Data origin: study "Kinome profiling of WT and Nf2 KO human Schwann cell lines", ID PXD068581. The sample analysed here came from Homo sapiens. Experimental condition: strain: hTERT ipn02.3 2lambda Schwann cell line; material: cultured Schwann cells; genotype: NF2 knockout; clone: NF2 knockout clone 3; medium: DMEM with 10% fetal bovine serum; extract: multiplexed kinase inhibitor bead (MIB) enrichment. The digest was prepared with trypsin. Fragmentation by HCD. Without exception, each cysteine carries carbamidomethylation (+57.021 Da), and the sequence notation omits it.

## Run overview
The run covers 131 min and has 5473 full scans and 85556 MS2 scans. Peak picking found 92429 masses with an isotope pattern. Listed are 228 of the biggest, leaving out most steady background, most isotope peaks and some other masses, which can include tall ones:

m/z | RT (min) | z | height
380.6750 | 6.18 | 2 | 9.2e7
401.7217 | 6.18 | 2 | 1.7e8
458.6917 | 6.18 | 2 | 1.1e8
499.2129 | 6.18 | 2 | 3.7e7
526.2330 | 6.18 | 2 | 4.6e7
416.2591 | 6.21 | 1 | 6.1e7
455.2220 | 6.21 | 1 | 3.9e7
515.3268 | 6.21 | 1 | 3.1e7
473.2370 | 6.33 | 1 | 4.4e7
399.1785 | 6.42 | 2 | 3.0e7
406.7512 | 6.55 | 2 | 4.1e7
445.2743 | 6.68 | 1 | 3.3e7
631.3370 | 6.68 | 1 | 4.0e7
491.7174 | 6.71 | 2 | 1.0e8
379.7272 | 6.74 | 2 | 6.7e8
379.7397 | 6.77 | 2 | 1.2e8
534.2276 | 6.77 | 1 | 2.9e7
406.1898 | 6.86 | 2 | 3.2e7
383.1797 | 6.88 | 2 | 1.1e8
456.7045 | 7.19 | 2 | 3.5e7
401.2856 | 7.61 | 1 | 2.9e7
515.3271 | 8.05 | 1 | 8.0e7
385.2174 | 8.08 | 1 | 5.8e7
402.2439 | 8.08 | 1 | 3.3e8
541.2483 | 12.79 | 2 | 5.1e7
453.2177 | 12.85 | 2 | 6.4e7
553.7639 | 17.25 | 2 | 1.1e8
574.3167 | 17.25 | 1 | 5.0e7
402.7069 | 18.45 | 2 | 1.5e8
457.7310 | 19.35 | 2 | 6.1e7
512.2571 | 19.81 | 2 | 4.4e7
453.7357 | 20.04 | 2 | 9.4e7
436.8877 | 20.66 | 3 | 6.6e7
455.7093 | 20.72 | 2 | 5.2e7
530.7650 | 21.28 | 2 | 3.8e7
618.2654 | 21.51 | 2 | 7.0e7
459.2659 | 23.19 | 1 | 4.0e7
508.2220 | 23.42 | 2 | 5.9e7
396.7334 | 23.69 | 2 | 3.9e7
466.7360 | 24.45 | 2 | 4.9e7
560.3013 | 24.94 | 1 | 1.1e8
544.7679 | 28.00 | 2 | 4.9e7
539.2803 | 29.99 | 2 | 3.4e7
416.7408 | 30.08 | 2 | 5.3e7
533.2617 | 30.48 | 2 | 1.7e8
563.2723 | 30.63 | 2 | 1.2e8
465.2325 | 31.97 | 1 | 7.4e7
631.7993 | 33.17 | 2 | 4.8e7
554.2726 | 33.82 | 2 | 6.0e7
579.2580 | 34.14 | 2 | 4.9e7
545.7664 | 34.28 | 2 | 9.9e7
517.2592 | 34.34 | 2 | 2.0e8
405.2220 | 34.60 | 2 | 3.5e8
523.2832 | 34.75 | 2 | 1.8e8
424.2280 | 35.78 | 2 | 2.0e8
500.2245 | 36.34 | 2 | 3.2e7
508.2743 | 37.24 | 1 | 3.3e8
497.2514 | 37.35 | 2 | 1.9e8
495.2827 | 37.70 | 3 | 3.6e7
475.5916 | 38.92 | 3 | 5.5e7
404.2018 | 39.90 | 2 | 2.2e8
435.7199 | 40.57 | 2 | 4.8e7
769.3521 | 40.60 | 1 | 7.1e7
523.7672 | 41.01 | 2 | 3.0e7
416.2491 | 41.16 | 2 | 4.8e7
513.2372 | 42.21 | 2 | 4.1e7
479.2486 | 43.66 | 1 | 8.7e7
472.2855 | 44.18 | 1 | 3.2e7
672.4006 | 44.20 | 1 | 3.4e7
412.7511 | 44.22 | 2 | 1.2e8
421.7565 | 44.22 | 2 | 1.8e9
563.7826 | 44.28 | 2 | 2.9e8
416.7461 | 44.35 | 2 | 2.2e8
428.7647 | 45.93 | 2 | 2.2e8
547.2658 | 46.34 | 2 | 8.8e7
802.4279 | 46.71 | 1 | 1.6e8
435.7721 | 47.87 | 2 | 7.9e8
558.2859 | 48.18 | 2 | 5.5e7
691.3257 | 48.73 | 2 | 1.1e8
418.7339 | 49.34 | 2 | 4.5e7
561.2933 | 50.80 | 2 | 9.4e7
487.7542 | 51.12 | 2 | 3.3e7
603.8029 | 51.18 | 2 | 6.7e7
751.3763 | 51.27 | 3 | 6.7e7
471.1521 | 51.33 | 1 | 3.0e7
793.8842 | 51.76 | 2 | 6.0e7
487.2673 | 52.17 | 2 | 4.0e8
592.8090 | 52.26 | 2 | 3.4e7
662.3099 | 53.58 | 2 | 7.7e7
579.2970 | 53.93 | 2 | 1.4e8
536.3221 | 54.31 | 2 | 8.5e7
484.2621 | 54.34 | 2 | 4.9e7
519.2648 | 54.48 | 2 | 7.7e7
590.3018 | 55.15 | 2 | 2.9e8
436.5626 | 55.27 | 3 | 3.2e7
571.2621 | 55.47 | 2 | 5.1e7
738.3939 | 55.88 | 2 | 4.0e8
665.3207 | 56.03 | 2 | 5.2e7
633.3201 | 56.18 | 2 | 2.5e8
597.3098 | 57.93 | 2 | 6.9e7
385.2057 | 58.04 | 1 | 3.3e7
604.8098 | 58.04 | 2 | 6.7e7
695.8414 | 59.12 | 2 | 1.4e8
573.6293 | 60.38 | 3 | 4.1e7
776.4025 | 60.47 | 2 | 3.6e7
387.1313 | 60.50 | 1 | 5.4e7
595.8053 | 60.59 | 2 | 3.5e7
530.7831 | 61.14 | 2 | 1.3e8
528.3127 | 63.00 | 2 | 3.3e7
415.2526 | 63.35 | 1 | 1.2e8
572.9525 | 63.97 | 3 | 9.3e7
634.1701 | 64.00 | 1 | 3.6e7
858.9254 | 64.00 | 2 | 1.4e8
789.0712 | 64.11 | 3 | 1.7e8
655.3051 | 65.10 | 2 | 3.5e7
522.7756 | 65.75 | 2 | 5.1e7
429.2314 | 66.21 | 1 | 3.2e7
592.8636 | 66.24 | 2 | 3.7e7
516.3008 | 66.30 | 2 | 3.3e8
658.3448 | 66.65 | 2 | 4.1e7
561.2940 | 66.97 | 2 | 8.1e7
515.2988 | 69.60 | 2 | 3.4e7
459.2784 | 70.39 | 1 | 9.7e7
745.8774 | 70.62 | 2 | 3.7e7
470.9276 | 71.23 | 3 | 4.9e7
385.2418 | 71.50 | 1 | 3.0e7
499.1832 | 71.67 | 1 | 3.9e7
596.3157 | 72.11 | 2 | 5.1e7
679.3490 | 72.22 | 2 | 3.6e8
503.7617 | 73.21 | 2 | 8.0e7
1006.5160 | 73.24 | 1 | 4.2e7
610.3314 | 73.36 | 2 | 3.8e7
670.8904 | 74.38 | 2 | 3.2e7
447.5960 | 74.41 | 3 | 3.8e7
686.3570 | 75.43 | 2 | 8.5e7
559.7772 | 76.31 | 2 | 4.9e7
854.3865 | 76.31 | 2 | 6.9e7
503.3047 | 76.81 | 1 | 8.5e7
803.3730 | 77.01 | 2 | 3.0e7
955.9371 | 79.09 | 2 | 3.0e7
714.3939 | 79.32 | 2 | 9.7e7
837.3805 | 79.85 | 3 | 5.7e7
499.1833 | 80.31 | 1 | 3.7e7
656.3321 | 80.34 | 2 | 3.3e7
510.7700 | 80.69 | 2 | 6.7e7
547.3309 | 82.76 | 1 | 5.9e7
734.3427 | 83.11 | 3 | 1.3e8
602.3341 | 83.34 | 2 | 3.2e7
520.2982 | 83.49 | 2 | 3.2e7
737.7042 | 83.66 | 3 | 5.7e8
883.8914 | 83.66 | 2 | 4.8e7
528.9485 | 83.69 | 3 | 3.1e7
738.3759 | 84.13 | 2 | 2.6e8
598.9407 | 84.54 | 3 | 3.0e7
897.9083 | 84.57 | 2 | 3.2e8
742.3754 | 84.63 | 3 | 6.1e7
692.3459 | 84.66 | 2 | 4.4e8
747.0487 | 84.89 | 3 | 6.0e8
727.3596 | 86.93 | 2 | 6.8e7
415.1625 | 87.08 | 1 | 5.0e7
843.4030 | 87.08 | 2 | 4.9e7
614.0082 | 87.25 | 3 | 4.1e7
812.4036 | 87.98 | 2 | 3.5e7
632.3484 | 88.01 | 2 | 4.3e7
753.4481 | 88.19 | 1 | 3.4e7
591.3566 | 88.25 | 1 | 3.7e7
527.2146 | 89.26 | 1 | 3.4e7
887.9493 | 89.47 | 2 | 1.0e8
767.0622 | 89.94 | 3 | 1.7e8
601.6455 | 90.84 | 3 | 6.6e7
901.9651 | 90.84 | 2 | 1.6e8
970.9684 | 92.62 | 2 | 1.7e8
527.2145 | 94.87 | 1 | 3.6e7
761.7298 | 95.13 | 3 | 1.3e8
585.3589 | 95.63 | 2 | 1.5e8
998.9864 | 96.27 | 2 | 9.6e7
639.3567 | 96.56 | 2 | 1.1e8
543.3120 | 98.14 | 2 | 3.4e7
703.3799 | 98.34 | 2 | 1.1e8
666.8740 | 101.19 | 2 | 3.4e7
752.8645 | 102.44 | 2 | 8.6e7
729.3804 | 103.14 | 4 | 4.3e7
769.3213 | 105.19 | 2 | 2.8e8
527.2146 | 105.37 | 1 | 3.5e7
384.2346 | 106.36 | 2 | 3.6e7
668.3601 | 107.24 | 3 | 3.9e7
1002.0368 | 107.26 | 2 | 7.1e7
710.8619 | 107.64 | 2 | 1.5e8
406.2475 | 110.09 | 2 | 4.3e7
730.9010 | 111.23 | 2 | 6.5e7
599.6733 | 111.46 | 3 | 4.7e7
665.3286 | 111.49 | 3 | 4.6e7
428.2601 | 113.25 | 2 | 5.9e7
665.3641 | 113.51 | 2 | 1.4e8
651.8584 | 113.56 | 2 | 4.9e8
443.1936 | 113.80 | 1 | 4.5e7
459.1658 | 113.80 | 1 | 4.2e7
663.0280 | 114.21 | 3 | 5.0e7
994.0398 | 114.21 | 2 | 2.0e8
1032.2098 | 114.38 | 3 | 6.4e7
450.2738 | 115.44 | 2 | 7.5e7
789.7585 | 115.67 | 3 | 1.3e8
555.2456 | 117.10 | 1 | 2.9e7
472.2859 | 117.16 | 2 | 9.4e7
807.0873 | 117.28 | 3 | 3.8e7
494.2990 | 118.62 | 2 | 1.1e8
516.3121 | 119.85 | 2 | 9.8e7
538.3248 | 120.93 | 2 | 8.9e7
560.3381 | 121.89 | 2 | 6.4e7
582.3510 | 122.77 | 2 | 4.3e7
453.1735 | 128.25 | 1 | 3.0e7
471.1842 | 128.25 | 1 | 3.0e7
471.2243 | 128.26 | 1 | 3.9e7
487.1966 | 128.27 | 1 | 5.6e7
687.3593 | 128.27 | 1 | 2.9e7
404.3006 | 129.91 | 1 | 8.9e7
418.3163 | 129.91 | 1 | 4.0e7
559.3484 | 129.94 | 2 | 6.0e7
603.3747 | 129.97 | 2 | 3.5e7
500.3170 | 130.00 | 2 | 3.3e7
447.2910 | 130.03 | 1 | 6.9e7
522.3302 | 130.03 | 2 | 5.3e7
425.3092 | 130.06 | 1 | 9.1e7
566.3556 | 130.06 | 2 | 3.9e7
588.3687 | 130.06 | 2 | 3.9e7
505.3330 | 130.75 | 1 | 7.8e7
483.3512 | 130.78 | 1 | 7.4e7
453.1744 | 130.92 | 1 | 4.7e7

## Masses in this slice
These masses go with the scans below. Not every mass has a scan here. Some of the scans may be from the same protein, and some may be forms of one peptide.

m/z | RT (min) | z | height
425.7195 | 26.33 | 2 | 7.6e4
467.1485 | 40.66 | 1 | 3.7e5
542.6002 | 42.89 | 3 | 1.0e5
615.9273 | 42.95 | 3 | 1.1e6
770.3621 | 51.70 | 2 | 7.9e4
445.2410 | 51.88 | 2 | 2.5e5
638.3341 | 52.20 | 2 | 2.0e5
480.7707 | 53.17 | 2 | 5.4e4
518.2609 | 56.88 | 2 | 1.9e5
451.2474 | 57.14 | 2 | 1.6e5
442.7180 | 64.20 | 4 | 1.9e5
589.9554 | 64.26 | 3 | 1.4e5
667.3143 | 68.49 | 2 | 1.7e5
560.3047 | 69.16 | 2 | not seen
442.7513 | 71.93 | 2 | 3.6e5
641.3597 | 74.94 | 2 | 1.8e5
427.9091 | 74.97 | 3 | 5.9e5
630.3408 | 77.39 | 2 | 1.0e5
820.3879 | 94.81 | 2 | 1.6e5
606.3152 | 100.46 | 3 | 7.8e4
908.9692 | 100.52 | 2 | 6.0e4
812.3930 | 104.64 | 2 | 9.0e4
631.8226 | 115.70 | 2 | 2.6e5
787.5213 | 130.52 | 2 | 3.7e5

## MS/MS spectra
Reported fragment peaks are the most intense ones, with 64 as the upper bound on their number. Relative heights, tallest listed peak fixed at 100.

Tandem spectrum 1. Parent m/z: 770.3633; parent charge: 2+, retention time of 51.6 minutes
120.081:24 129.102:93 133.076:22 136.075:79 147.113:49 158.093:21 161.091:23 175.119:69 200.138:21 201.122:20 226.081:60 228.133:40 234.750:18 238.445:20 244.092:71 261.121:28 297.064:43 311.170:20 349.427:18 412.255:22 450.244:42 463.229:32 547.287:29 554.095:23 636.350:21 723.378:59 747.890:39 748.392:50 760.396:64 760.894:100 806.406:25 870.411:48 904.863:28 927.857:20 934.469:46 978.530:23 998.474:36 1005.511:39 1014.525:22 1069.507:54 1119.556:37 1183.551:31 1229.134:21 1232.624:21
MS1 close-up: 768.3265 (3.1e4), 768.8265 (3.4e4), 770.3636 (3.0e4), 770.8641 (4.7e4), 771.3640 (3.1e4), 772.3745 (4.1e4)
Match: ENLNAQM[Oxidation]SSVFQR (near certain)
From: Exportin-4 (XPO4, Q9C0E2)
Ion assignments:
imm F 120.081
y1-NH3 158.093
y1 175.119
b2-H2O 226.081
b2 244.092
y3 450.244
y5 636.350
y6 723.378
y7 870.411
y8-CH4SO 934.469
y8 998.474
y9-CH4SO 1005.511
y9 1069.507
y10-CH4SO 1119.556
y10 1183.551

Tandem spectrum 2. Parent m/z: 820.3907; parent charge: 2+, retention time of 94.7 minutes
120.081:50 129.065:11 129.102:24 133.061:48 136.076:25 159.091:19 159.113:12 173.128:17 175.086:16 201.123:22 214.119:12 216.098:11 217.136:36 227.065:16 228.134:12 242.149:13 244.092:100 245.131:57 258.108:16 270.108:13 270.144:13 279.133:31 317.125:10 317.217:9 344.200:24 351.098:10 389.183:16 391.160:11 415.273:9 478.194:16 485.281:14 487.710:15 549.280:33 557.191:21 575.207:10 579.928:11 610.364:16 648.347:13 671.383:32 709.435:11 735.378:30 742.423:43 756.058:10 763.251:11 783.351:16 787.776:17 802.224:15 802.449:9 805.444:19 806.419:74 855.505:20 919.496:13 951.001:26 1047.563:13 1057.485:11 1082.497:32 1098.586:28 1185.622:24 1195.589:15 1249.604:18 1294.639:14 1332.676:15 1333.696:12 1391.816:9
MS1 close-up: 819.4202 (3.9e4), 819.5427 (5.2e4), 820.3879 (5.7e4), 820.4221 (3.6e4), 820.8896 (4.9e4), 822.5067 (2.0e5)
Match: DQFSDQLASVGM[Oxidation]LGR (near certain)
From: Exportin-4 (XPO4, Q9C0E2)
Ion assignments:
imm F 120.081
a2 216.098
b2-NH3 227.065
b2 244.092
b3 391.160
b4 478.194
y5-CH4SO 485.281
y5 549.280
b5-H2O 575.207
y6 648.347
y7-CH4SO 671.383
y7 735.378
y8-CH4SO 742.423
y8 806.419
y9-CH4SO 855.505
y9 919.496
y10 1047.563
y11-CH4SO 1098.586
y12-CH4SO 1185.622
y12 1249.604
Another precursor seems to contribute: MIVVLGEIGGTEEYK, 2+, precursor 819.43. Ions: b2 245.131, b3 344.200, y7 783.351, y10 1082.497, y12 1294.639

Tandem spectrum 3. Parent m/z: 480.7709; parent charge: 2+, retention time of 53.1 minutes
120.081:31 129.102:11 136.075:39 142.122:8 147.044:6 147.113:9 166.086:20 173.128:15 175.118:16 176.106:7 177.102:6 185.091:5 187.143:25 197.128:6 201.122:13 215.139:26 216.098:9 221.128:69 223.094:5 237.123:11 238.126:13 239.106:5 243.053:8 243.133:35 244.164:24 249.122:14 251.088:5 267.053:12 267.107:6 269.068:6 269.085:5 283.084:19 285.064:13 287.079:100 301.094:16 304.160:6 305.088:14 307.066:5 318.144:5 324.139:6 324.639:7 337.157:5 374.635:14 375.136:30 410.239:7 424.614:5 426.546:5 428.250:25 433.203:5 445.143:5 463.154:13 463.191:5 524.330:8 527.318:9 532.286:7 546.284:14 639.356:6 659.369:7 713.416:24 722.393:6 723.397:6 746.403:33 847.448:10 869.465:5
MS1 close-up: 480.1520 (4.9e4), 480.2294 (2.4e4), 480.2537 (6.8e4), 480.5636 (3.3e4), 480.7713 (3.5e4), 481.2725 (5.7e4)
Match: LTSLLEER (near certain)
From: Exportin-4 (XPO4, Q9C0E2)
Ion assignments:
y1 175.118
a2 187.143
b2-H2O 197.128
b2 215.139
y2 304.160
y3 433.203
y4 546.284
y5 659.369
y6 746.403
y7 847.448

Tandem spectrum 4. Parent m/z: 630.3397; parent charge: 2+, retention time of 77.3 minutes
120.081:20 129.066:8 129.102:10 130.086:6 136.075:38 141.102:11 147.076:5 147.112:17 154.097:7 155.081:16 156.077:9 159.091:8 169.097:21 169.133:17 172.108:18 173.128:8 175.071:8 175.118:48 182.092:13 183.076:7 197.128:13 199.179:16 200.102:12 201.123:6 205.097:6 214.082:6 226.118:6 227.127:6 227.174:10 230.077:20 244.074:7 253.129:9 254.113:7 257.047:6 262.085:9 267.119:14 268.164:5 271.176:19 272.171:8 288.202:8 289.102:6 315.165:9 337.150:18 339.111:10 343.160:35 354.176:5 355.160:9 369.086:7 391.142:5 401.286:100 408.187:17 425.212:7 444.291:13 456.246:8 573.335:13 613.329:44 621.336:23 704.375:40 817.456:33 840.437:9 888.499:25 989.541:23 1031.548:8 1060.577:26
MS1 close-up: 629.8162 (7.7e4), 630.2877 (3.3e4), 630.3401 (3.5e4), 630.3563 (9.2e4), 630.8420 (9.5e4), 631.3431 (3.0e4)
Match: QAATAIMEAVVR (near certain)
From: Exportin-4 (XPO4, Q9C0E2)
Ion assignments:
a2 172.108
y1 175.118
b2-H2O 182.092
b2-NH3 183.076
b2 200.102
b3-H2O 253.129
b3-NH3 254.113
internal AATA 315.165
b4-H2O 354.176
b4-NH3 355.160
b5-H2O 425.212
y4 444.291
y5 573.335
parent-H2O²⁺ 621.336
y6 704.375
y7 817.456
y8 888.499
y9 989.541
y10 1060.577

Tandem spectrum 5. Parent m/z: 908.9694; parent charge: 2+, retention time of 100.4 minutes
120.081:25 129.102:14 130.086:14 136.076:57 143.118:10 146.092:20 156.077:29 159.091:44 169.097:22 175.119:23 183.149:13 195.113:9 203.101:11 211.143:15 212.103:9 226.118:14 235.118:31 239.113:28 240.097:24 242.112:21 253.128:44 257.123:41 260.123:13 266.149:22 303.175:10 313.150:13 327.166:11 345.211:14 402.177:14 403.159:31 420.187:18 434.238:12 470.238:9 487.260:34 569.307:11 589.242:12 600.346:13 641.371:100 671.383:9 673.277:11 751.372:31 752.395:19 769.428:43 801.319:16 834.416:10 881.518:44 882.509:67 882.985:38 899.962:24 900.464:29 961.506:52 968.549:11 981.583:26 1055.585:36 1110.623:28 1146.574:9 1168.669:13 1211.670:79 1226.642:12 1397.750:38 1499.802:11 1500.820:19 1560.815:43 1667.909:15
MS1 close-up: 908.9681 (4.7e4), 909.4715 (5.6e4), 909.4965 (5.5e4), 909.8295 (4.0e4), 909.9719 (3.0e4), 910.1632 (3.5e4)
Match: QQYWTEVLQPLQQR (near certain)
From: Exportin-4 (XPO4, Q9C0E2)
Ion assignments:
imm Y 136.076
imm W 159.091
y1 175.119
internal PL-CO 183.149
internal PL 211.143
internal QP 226.118
b2-H2O 239.113
b2-NH3 240.097
b2 257.123
y2 303.175
b3-H2O 402.177
b3-NH3 403.159
b3 420.187
b4-NH3 589.242
y5 641.371
y6-NH3 752.395
y6 769.428
y7 882.509
parent-H2O²⁺ 899.962
parent-NH3²⁺ 900.464
y8 981.583
y9 1110.623
y10 1211.670
y11 1397.750
y12 1560.815
Another precursor seems to contribute: HVEVSQAPLPPAPAYLSSPLALPSQR, 3+, precursor 909.16. Ions: y4 487.260, y5 600.346, y6 671.383, b7 751.372, y8 881.518, b9 961.506, y9 968.549, y10 1055.585, y11 1168.669, b12 1226.642, y16 1667.909

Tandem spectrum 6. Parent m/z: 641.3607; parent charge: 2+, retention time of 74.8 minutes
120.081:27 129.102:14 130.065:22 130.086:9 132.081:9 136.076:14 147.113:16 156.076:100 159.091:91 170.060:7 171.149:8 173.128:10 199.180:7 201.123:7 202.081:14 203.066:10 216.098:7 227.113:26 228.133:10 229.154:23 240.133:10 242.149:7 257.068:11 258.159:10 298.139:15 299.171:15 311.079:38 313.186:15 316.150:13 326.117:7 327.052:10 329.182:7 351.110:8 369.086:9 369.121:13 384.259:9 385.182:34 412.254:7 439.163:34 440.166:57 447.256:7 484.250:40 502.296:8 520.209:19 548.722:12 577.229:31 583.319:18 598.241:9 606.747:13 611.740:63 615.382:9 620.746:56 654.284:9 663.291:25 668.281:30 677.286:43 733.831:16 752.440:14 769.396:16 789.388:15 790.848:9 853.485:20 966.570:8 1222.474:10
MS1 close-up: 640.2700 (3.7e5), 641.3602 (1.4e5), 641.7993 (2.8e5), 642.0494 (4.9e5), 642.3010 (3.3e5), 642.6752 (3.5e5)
Match: DSLLTHIQNLK (very likely)
From: Transportin-3 (TNPO3, Q9Y5L0)
Ion assignments:
y1-H2O 129.102
y1-NH3 130.086
y1 147.113
b2 203.066
b3-H2O 298.139
b3 316.150
y4 502.296
y5 615.382
y6 752.440
y7 853.485
y8 966.570

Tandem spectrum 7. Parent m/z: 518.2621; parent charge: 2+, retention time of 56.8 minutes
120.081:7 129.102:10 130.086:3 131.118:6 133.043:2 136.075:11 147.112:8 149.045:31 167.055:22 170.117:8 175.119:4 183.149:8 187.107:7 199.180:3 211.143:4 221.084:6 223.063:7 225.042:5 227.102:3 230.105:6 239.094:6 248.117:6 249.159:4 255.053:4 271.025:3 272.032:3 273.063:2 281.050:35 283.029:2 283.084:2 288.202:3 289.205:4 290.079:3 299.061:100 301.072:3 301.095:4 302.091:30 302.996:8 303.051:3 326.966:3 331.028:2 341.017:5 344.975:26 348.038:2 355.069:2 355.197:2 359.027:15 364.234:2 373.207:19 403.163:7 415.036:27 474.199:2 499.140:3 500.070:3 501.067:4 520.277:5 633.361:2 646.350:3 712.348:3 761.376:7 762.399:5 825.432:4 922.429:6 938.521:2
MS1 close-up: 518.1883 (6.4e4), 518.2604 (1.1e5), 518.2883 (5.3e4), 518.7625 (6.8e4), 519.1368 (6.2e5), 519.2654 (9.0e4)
Match: ICEIFPEK (very likely)
From: Exportin-4 (XPO4, Q9C0E2)
Ion assignments:
imm F 120.081
y1-H2O 129.102
y1-NH3 130.086
imm C(cam) 133.043
y1 147.112
y3-H2O 355.197
y3 373.207
b3 403.163
y4 520.277
y5 633.361
y6 762.399
y7 922.429

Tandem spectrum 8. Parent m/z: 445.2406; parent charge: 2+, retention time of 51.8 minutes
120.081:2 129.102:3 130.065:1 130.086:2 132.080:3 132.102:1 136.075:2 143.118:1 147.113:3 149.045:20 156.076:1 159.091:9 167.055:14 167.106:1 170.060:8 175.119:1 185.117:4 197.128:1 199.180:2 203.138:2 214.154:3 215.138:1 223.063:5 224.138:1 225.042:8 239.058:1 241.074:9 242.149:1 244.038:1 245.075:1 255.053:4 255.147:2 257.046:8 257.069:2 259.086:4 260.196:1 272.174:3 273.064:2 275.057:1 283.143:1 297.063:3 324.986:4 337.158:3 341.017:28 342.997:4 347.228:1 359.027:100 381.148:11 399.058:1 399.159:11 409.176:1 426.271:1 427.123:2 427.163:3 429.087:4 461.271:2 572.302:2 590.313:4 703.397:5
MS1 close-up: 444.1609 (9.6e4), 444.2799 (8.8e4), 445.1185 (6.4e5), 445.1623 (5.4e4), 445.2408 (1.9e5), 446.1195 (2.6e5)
Match: WLENSLK (very likely)
From: Transportin-3 (TNPO3, Q9Y5L0)
Ion assignments:
y1-H2O 129.102
y1-NH3 130.086
y1 147.113
imm W 159.091
y2 260.196
a2 272.174
y3 347.228
y4 461.271
y5-H2O 572.302
y5 590.313
y6 703.397

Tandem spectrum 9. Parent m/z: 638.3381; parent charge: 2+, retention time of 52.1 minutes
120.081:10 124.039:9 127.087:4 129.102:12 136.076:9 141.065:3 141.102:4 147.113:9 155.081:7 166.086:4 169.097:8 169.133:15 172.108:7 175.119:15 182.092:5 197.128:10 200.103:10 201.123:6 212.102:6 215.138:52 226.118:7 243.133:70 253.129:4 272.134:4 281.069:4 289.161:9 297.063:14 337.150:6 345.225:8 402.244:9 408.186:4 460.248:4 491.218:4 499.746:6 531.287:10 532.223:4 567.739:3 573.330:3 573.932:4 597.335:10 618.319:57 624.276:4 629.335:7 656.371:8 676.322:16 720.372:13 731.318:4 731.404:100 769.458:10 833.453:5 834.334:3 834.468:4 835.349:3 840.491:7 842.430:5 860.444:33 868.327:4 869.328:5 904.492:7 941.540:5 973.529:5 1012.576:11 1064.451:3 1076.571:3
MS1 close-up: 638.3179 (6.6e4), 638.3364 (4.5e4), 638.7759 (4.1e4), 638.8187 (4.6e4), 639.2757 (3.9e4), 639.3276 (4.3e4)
Compared with scan 4, this peptide measures about 16.00 Da heavier. Shared peaks include scan 4's b2, y1 and y5. Moved by the same mass: that scan's y6 to 720.372, y7 to 833.453, y8 to 904.492, y10 to 1076.571.
Match: QAATAIM[Oxidation]EAVVR (likely)
From: Exportin-4 (XPO4, Q9C0E2), if the peptide is right
Ion assignments:
a2 172.108
y1 175.119
b2-H2O 182.092
b2 200.103
b3-H2O 253.129
y5 573.330
parent-H2O²⁺ 629.335
y6-CH4SO 656.371
y6 720.372
y7-CH4SO 769.458
y7 833.453
y8-CH4SO 840.491
y8 904.492
y9-CH4SO 941.540
y10-CH4SO 1012.576
y10 1076.571

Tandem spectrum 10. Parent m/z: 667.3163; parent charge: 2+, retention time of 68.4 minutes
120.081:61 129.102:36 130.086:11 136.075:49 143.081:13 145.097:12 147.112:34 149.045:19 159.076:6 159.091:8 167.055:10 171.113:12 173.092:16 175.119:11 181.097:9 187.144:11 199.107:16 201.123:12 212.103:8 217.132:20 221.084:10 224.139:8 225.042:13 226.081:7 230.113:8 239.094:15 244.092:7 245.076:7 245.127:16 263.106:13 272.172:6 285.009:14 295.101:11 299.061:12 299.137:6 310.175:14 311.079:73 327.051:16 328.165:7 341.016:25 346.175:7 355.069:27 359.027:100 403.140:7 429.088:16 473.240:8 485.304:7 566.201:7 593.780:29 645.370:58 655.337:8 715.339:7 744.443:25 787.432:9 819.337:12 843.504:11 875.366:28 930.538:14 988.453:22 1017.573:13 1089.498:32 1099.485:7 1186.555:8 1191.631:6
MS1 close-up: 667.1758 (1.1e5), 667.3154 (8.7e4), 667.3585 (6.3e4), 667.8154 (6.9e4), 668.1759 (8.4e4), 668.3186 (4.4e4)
Match: FPTLCNQYYK (near certain)
From: Exportin-4 (XPO4, Q9C0E2)
Ion assignments:
imm F 120.081
y1-H2O 129.102
y1-NH3 130.086
imm Y 136.075
y1 147.112
a2 217.132
b2 245.127
y2 310.175
b3-H2O 328.165
b3 346.175
internal CNQ 403.140
y3 473.240
internal CNQY 566.201
y9²⁺ 593.780
y5 715.339
y6 875.366
y7 988.453
y8 1089.498
y9 1186.555

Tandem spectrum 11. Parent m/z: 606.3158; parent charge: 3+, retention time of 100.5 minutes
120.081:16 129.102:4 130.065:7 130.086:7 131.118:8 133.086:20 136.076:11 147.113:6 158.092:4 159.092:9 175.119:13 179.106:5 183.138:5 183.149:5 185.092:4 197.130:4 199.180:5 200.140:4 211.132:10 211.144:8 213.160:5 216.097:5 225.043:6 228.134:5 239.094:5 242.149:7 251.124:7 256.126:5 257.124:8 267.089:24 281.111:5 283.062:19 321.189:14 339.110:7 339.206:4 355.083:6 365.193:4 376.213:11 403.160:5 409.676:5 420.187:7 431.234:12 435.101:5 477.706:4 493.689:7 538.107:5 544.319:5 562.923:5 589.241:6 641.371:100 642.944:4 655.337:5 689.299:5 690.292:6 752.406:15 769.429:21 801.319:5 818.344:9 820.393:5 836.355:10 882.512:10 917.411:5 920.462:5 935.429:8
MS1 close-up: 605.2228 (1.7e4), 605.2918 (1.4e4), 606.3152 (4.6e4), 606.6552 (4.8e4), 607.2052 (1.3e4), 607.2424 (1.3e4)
Same neutral mass as scan 5, in a different charge state and at about the same time. Shared peaks include scan 5's b2, b3, y1, y5, y6 and y7.
Match: QQYWTEVLQPLQQR (near certain)
From: Exportin-4 (XPO4, Q9C0E2)
Ion assignments:
imm Y 136.076
y1-NH3 158.092
imm W 159.092
y1 175.119
internal PL-CO 183.149
internal PL 211.144
internal VL 213.160
internal LQ 242.149
b2 257.124
y5²⁺ 321.189
b3-NH3 403.160
b3 420.187
y3 431.234
y4 544.319
b4-NH3 589.241
y5 641.371
b5-H2O 689.299
b5-NH3 690.292
y6-NH3 752.406
y6 769.429
b6-H2O 818.344
b6 836.355
y7 882.512
b7-H2O 917.411
b7 935.429

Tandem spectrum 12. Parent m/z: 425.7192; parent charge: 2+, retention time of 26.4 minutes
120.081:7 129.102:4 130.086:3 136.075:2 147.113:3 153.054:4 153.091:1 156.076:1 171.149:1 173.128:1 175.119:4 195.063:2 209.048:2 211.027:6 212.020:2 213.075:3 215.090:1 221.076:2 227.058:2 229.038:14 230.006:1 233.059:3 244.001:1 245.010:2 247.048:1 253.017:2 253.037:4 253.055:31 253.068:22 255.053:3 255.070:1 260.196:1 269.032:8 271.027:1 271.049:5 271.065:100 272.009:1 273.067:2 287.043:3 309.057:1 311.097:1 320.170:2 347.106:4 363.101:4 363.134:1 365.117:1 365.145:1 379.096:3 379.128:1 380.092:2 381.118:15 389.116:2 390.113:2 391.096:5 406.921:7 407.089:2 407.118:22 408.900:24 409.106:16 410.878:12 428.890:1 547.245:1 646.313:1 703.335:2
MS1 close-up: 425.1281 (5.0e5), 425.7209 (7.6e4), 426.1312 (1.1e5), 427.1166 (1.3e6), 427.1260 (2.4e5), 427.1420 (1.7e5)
Match: no reliable match

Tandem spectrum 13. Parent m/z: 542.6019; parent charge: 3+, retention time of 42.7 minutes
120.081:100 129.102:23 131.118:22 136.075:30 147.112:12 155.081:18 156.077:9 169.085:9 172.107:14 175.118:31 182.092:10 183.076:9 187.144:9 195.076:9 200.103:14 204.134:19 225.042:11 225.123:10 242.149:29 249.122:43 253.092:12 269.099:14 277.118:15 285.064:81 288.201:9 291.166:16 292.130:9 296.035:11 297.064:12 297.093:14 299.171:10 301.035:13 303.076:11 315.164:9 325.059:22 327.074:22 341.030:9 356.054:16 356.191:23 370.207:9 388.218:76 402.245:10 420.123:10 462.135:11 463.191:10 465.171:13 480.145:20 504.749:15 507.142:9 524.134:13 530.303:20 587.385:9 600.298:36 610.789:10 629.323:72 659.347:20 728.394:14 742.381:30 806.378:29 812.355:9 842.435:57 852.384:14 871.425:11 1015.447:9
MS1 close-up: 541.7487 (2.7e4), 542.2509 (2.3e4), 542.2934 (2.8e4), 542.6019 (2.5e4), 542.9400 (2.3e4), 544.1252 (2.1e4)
Match: QAVQALYHDPDPSGK (near certain)
From: Transportin-3 (TNPO3, Q9Y5L0)
Ion assignments:
y1-H2O 129.102
imm Y 136.075
y1 147.112
a2 172.107
b2-H2O 182.092
b2-NH3 183.076
b2 200.103
y2 204.134
y3 291.166
b3 299.171
y4-H2O 370.207
y4 388.218
internal HDPD 465.171
b9-H2O²⁺ 504.749
y6 600.298
b11-H2O²⁺ 610.789
y8 852.384
y9 1015.447

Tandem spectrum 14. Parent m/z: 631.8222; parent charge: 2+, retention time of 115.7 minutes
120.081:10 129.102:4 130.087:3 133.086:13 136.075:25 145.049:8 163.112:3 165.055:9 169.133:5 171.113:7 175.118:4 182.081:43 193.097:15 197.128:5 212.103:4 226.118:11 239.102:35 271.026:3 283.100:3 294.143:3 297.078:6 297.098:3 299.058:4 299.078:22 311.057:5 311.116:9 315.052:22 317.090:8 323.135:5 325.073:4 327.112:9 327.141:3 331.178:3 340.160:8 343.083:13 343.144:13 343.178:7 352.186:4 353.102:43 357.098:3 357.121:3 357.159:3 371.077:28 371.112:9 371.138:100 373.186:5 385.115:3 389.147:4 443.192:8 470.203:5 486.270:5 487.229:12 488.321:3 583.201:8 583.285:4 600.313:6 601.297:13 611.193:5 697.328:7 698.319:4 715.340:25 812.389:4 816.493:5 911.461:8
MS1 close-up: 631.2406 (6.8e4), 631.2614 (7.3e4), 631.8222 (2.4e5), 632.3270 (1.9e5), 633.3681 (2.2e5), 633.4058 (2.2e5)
Match: NPQFLDPVLGY (near certain)
From: Transportin-3 (TNPO3, Q9Y5L0)
Ion assignments:
imm F 120.081
imm Y 136.075
y1 182.081
b2 212.103
y2 239.102
b3-NH3 323.135
b3 340.160
y3 352.186
internal PQF 373.186
b4-NH3 470.203
internal PQFL 486.270
b4 487.229
b5-NH3 583.285
b5 600.313
internal PQFLD 601.297
b6-H2O 697.328
b6-NH3 698.319
b6 715.340
b7 812.389
b8 911.461

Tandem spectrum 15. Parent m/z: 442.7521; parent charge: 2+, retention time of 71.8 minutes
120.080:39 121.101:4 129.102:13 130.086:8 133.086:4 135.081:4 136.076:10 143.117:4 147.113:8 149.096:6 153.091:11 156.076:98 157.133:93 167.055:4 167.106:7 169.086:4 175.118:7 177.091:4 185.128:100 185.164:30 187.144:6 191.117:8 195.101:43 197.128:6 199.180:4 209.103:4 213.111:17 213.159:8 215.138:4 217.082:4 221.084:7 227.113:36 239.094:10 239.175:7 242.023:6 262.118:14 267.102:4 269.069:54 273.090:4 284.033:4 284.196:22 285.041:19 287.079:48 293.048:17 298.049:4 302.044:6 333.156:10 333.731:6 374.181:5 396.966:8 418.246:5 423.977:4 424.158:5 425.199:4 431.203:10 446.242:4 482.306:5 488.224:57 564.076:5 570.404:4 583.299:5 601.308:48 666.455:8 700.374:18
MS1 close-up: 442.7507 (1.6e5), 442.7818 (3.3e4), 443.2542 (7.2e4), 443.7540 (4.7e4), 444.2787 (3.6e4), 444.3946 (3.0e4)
Match: ALVLGGFAH (near certain)
From: Exportin-4 (XPO4, Q9C0E2)
Ion assignments:
imm F 120.080
y1 156.076
a2 157.133
b2 185.128
internal LV-CO 185.164
y2-H2O 209.103
internal LV 213.159
y2 227.113
internal GGF 262.118
b3 284.196
internal GGFA 333.156
y3 374.181
y4 431.203
y5 488.224
y6 601.308
y7 700.374

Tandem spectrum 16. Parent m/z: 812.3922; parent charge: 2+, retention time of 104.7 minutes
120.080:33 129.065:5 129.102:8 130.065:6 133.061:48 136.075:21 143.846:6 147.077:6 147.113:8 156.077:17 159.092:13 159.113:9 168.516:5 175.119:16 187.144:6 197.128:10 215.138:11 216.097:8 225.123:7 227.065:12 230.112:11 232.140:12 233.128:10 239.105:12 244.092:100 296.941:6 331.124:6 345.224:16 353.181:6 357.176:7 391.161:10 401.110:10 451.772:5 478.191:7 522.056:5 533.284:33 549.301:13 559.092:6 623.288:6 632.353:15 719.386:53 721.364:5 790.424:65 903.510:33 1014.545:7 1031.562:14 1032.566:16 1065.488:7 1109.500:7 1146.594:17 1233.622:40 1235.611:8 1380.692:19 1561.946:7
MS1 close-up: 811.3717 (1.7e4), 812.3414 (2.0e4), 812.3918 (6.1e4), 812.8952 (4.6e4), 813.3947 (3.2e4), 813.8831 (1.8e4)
Compared with scan 2, the neutral mass is about 16.00 Da lighter. The peaks in common include that scan's b2, b3 and b4. Moved by the same mass: that scan's y5 to 533.284, y6 to 632.353, y7 to 719.386, y8 to 790.424, y9 to 903.510.
Match: DQFSDQLASVGMLGR (near certain)
From: Exportin-4 (XPO4, Q9C0E2)
Ion assignments:
imm F 120.080
y1 175.119
a2 216.097
b2-NH3 227.065
y2 232.140
b2 244.092
internal SDQ 331.124
y3 345.224
internal DQL 357.176
b3 391.161
b4 478.191
y5 533.284
y6 632.353
y7 719.386
y8 790.424
y9 903.510
y10-NH3 1014.545
y10 1031.562
y10 isotope 1032.566
y11 1146.594
y12 1233.622
y13 1380.692

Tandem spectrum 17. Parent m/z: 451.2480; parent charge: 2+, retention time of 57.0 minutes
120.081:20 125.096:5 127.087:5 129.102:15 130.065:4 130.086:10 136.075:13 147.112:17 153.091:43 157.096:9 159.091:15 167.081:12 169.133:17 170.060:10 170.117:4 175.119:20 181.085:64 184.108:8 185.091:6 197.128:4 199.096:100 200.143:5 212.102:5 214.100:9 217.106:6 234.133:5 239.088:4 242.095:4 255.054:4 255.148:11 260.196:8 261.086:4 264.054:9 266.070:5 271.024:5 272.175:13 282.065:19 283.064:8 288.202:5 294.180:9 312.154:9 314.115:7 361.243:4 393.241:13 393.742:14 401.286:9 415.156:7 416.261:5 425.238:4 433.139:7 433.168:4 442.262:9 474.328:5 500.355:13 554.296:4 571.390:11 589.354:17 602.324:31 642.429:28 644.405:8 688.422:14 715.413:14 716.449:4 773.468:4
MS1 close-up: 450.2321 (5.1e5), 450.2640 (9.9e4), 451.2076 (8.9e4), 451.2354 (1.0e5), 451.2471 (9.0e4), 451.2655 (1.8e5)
Match: WLGELQR (likely)
From: Transportin-3 (TNPO3, Q9Y5L0), if the peptide is right
Ion assignments:
imm W 159.091
y1 175.119
a2 272.175
y3 416.261
y5 602.324
y6 715.413

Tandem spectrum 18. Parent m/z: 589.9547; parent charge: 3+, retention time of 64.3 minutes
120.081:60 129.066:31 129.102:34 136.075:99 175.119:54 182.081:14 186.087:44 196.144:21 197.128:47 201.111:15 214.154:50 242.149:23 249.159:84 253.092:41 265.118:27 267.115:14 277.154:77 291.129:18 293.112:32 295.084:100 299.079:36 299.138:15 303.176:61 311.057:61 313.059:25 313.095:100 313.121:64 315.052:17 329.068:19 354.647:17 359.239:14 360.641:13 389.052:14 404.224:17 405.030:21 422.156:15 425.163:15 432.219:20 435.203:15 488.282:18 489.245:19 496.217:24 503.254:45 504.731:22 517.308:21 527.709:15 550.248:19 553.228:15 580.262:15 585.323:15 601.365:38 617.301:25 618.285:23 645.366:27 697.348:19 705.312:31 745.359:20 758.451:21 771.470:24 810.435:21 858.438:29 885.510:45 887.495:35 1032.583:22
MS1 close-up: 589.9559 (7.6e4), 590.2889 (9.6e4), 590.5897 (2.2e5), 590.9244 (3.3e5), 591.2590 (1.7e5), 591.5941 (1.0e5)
Match: DHM[Oxidation]AQHFNGLLEIAR (near certain)
From: Transportin-3 (TNPO3, Q9Y5L0)
Ion assignments:
imm F 120.081
y1 175.119
b2 253.092
y3 359.239
y4 488.282
b9²⁺ 527.709
y10²⁺ 585.323
y5 601.365
b12²⁺ 705.312
y7 771.470
y8 885.510
y9 1032.583
Another precursor seems to contribute: DLKPENIVLQQGEQR, 3+, precursor 589.65. Ions: y2 303.176, y3 432.219, y5 617.301, b6 697.348, y6 745.359, b7 810.435, y7 858.438

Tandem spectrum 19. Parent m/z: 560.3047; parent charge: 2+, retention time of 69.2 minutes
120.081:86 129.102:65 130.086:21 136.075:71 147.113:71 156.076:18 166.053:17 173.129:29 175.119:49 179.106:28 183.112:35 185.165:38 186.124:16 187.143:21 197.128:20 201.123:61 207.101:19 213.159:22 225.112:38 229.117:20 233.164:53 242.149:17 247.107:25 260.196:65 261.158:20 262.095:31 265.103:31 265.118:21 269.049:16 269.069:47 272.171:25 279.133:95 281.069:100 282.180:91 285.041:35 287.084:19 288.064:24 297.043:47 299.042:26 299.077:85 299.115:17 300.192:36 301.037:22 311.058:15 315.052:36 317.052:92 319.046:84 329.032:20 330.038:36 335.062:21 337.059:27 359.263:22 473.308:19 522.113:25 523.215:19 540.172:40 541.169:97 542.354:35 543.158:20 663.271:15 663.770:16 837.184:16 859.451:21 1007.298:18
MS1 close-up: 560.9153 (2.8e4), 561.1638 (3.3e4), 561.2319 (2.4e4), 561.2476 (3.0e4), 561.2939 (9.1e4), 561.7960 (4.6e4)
Match: FLSQEPSALK (long shot); else LFEVLQQDK (long shot)
More than one sequence is compatible with the scan.
Ion assignments (first sequence):
imm F 120.081
y1-H2O 129.102
y1-NH3 130.086
y1 147.113
a2 233.164
y2 260.196
b2 261.158
y8 859.451

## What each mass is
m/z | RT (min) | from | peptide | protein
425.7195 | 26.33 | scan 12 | unlabelled | -
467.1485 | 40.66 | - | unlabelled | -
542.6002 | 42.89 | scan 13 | QAVQALYHDPDPSGK | TNPO3
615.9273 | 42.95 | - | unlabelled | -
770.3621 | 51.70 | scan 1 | ENLNAQM[Oxidation]SSVFQR | XPO4
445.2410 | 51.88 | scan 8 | WLENSLK | TNPO3
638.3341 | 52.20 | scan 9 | QAATAIM[Oxidation]EAVVR (uncertain) | XPO4, if the peptide is right
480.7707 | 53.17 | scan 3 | LTSLLEER | XPO4
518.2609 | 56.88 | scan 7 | ICEIFPEK | XPO4
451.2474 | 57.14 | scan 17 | WLGELQR (uncertain) | TNPO3, if the peptide is right
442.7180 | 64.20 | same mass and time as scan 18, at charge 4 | DHM[Oxidation]AQHFNGLLEIAR | TNPO3
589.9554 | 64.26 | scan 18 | DHM[Oxidation]AQHFNGLLEIAR | TNPO3
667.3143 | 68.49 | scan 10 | FPTLCNQYYK | XPO4
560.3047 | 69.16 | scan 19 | FLSQEPSALK (only a guess) | -
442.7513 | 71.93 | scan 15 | ALVLGGFAH | XPO4
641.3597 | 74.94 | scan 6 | DSLLTHIQNLK | TNPO3
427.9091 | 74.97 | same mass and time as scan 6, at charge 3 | DSLLTHIQNLK | TNPO3
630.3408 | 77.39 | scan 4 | QAATAIMEAVVR | XPO4
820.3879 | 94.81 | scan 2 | DQFSDQLASVGM[Oxidation]LGR | XPO4
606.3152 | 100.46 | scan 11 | QQYWTEVLQPLQQR | XPO4
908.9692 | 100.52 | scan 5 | QQYWTEVLQPLQQR | XPO4
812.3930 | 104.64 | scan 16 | DQFSDQLASVGMLGR | XPO4
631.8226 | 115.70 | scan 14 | NPQFLDPVLGY | TNPO3
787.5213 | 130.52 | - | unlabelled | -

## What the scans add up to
- Scans 1, 2, 3, 4, 5, 7, 10, 11, 15 and 16: 8 peptides of Exportin-4 (XPO4, Q9C0E2). These scans cover residues 69-80, 213-225, 472-486, 496-503, 754-762, 769-782, 973-982 and 987-994 of its 1151 residues. Scan 9 may belong here too.
- Scans 6, 8, 13, 14 and 18: 5 peptides of Transportin-3 (TNPO3, Q9Y5L0). These scans cover residues 13-27, 88-98, 495-505, 532-546 and 871-877 of its 923 residues. Scan 17 may belong here too.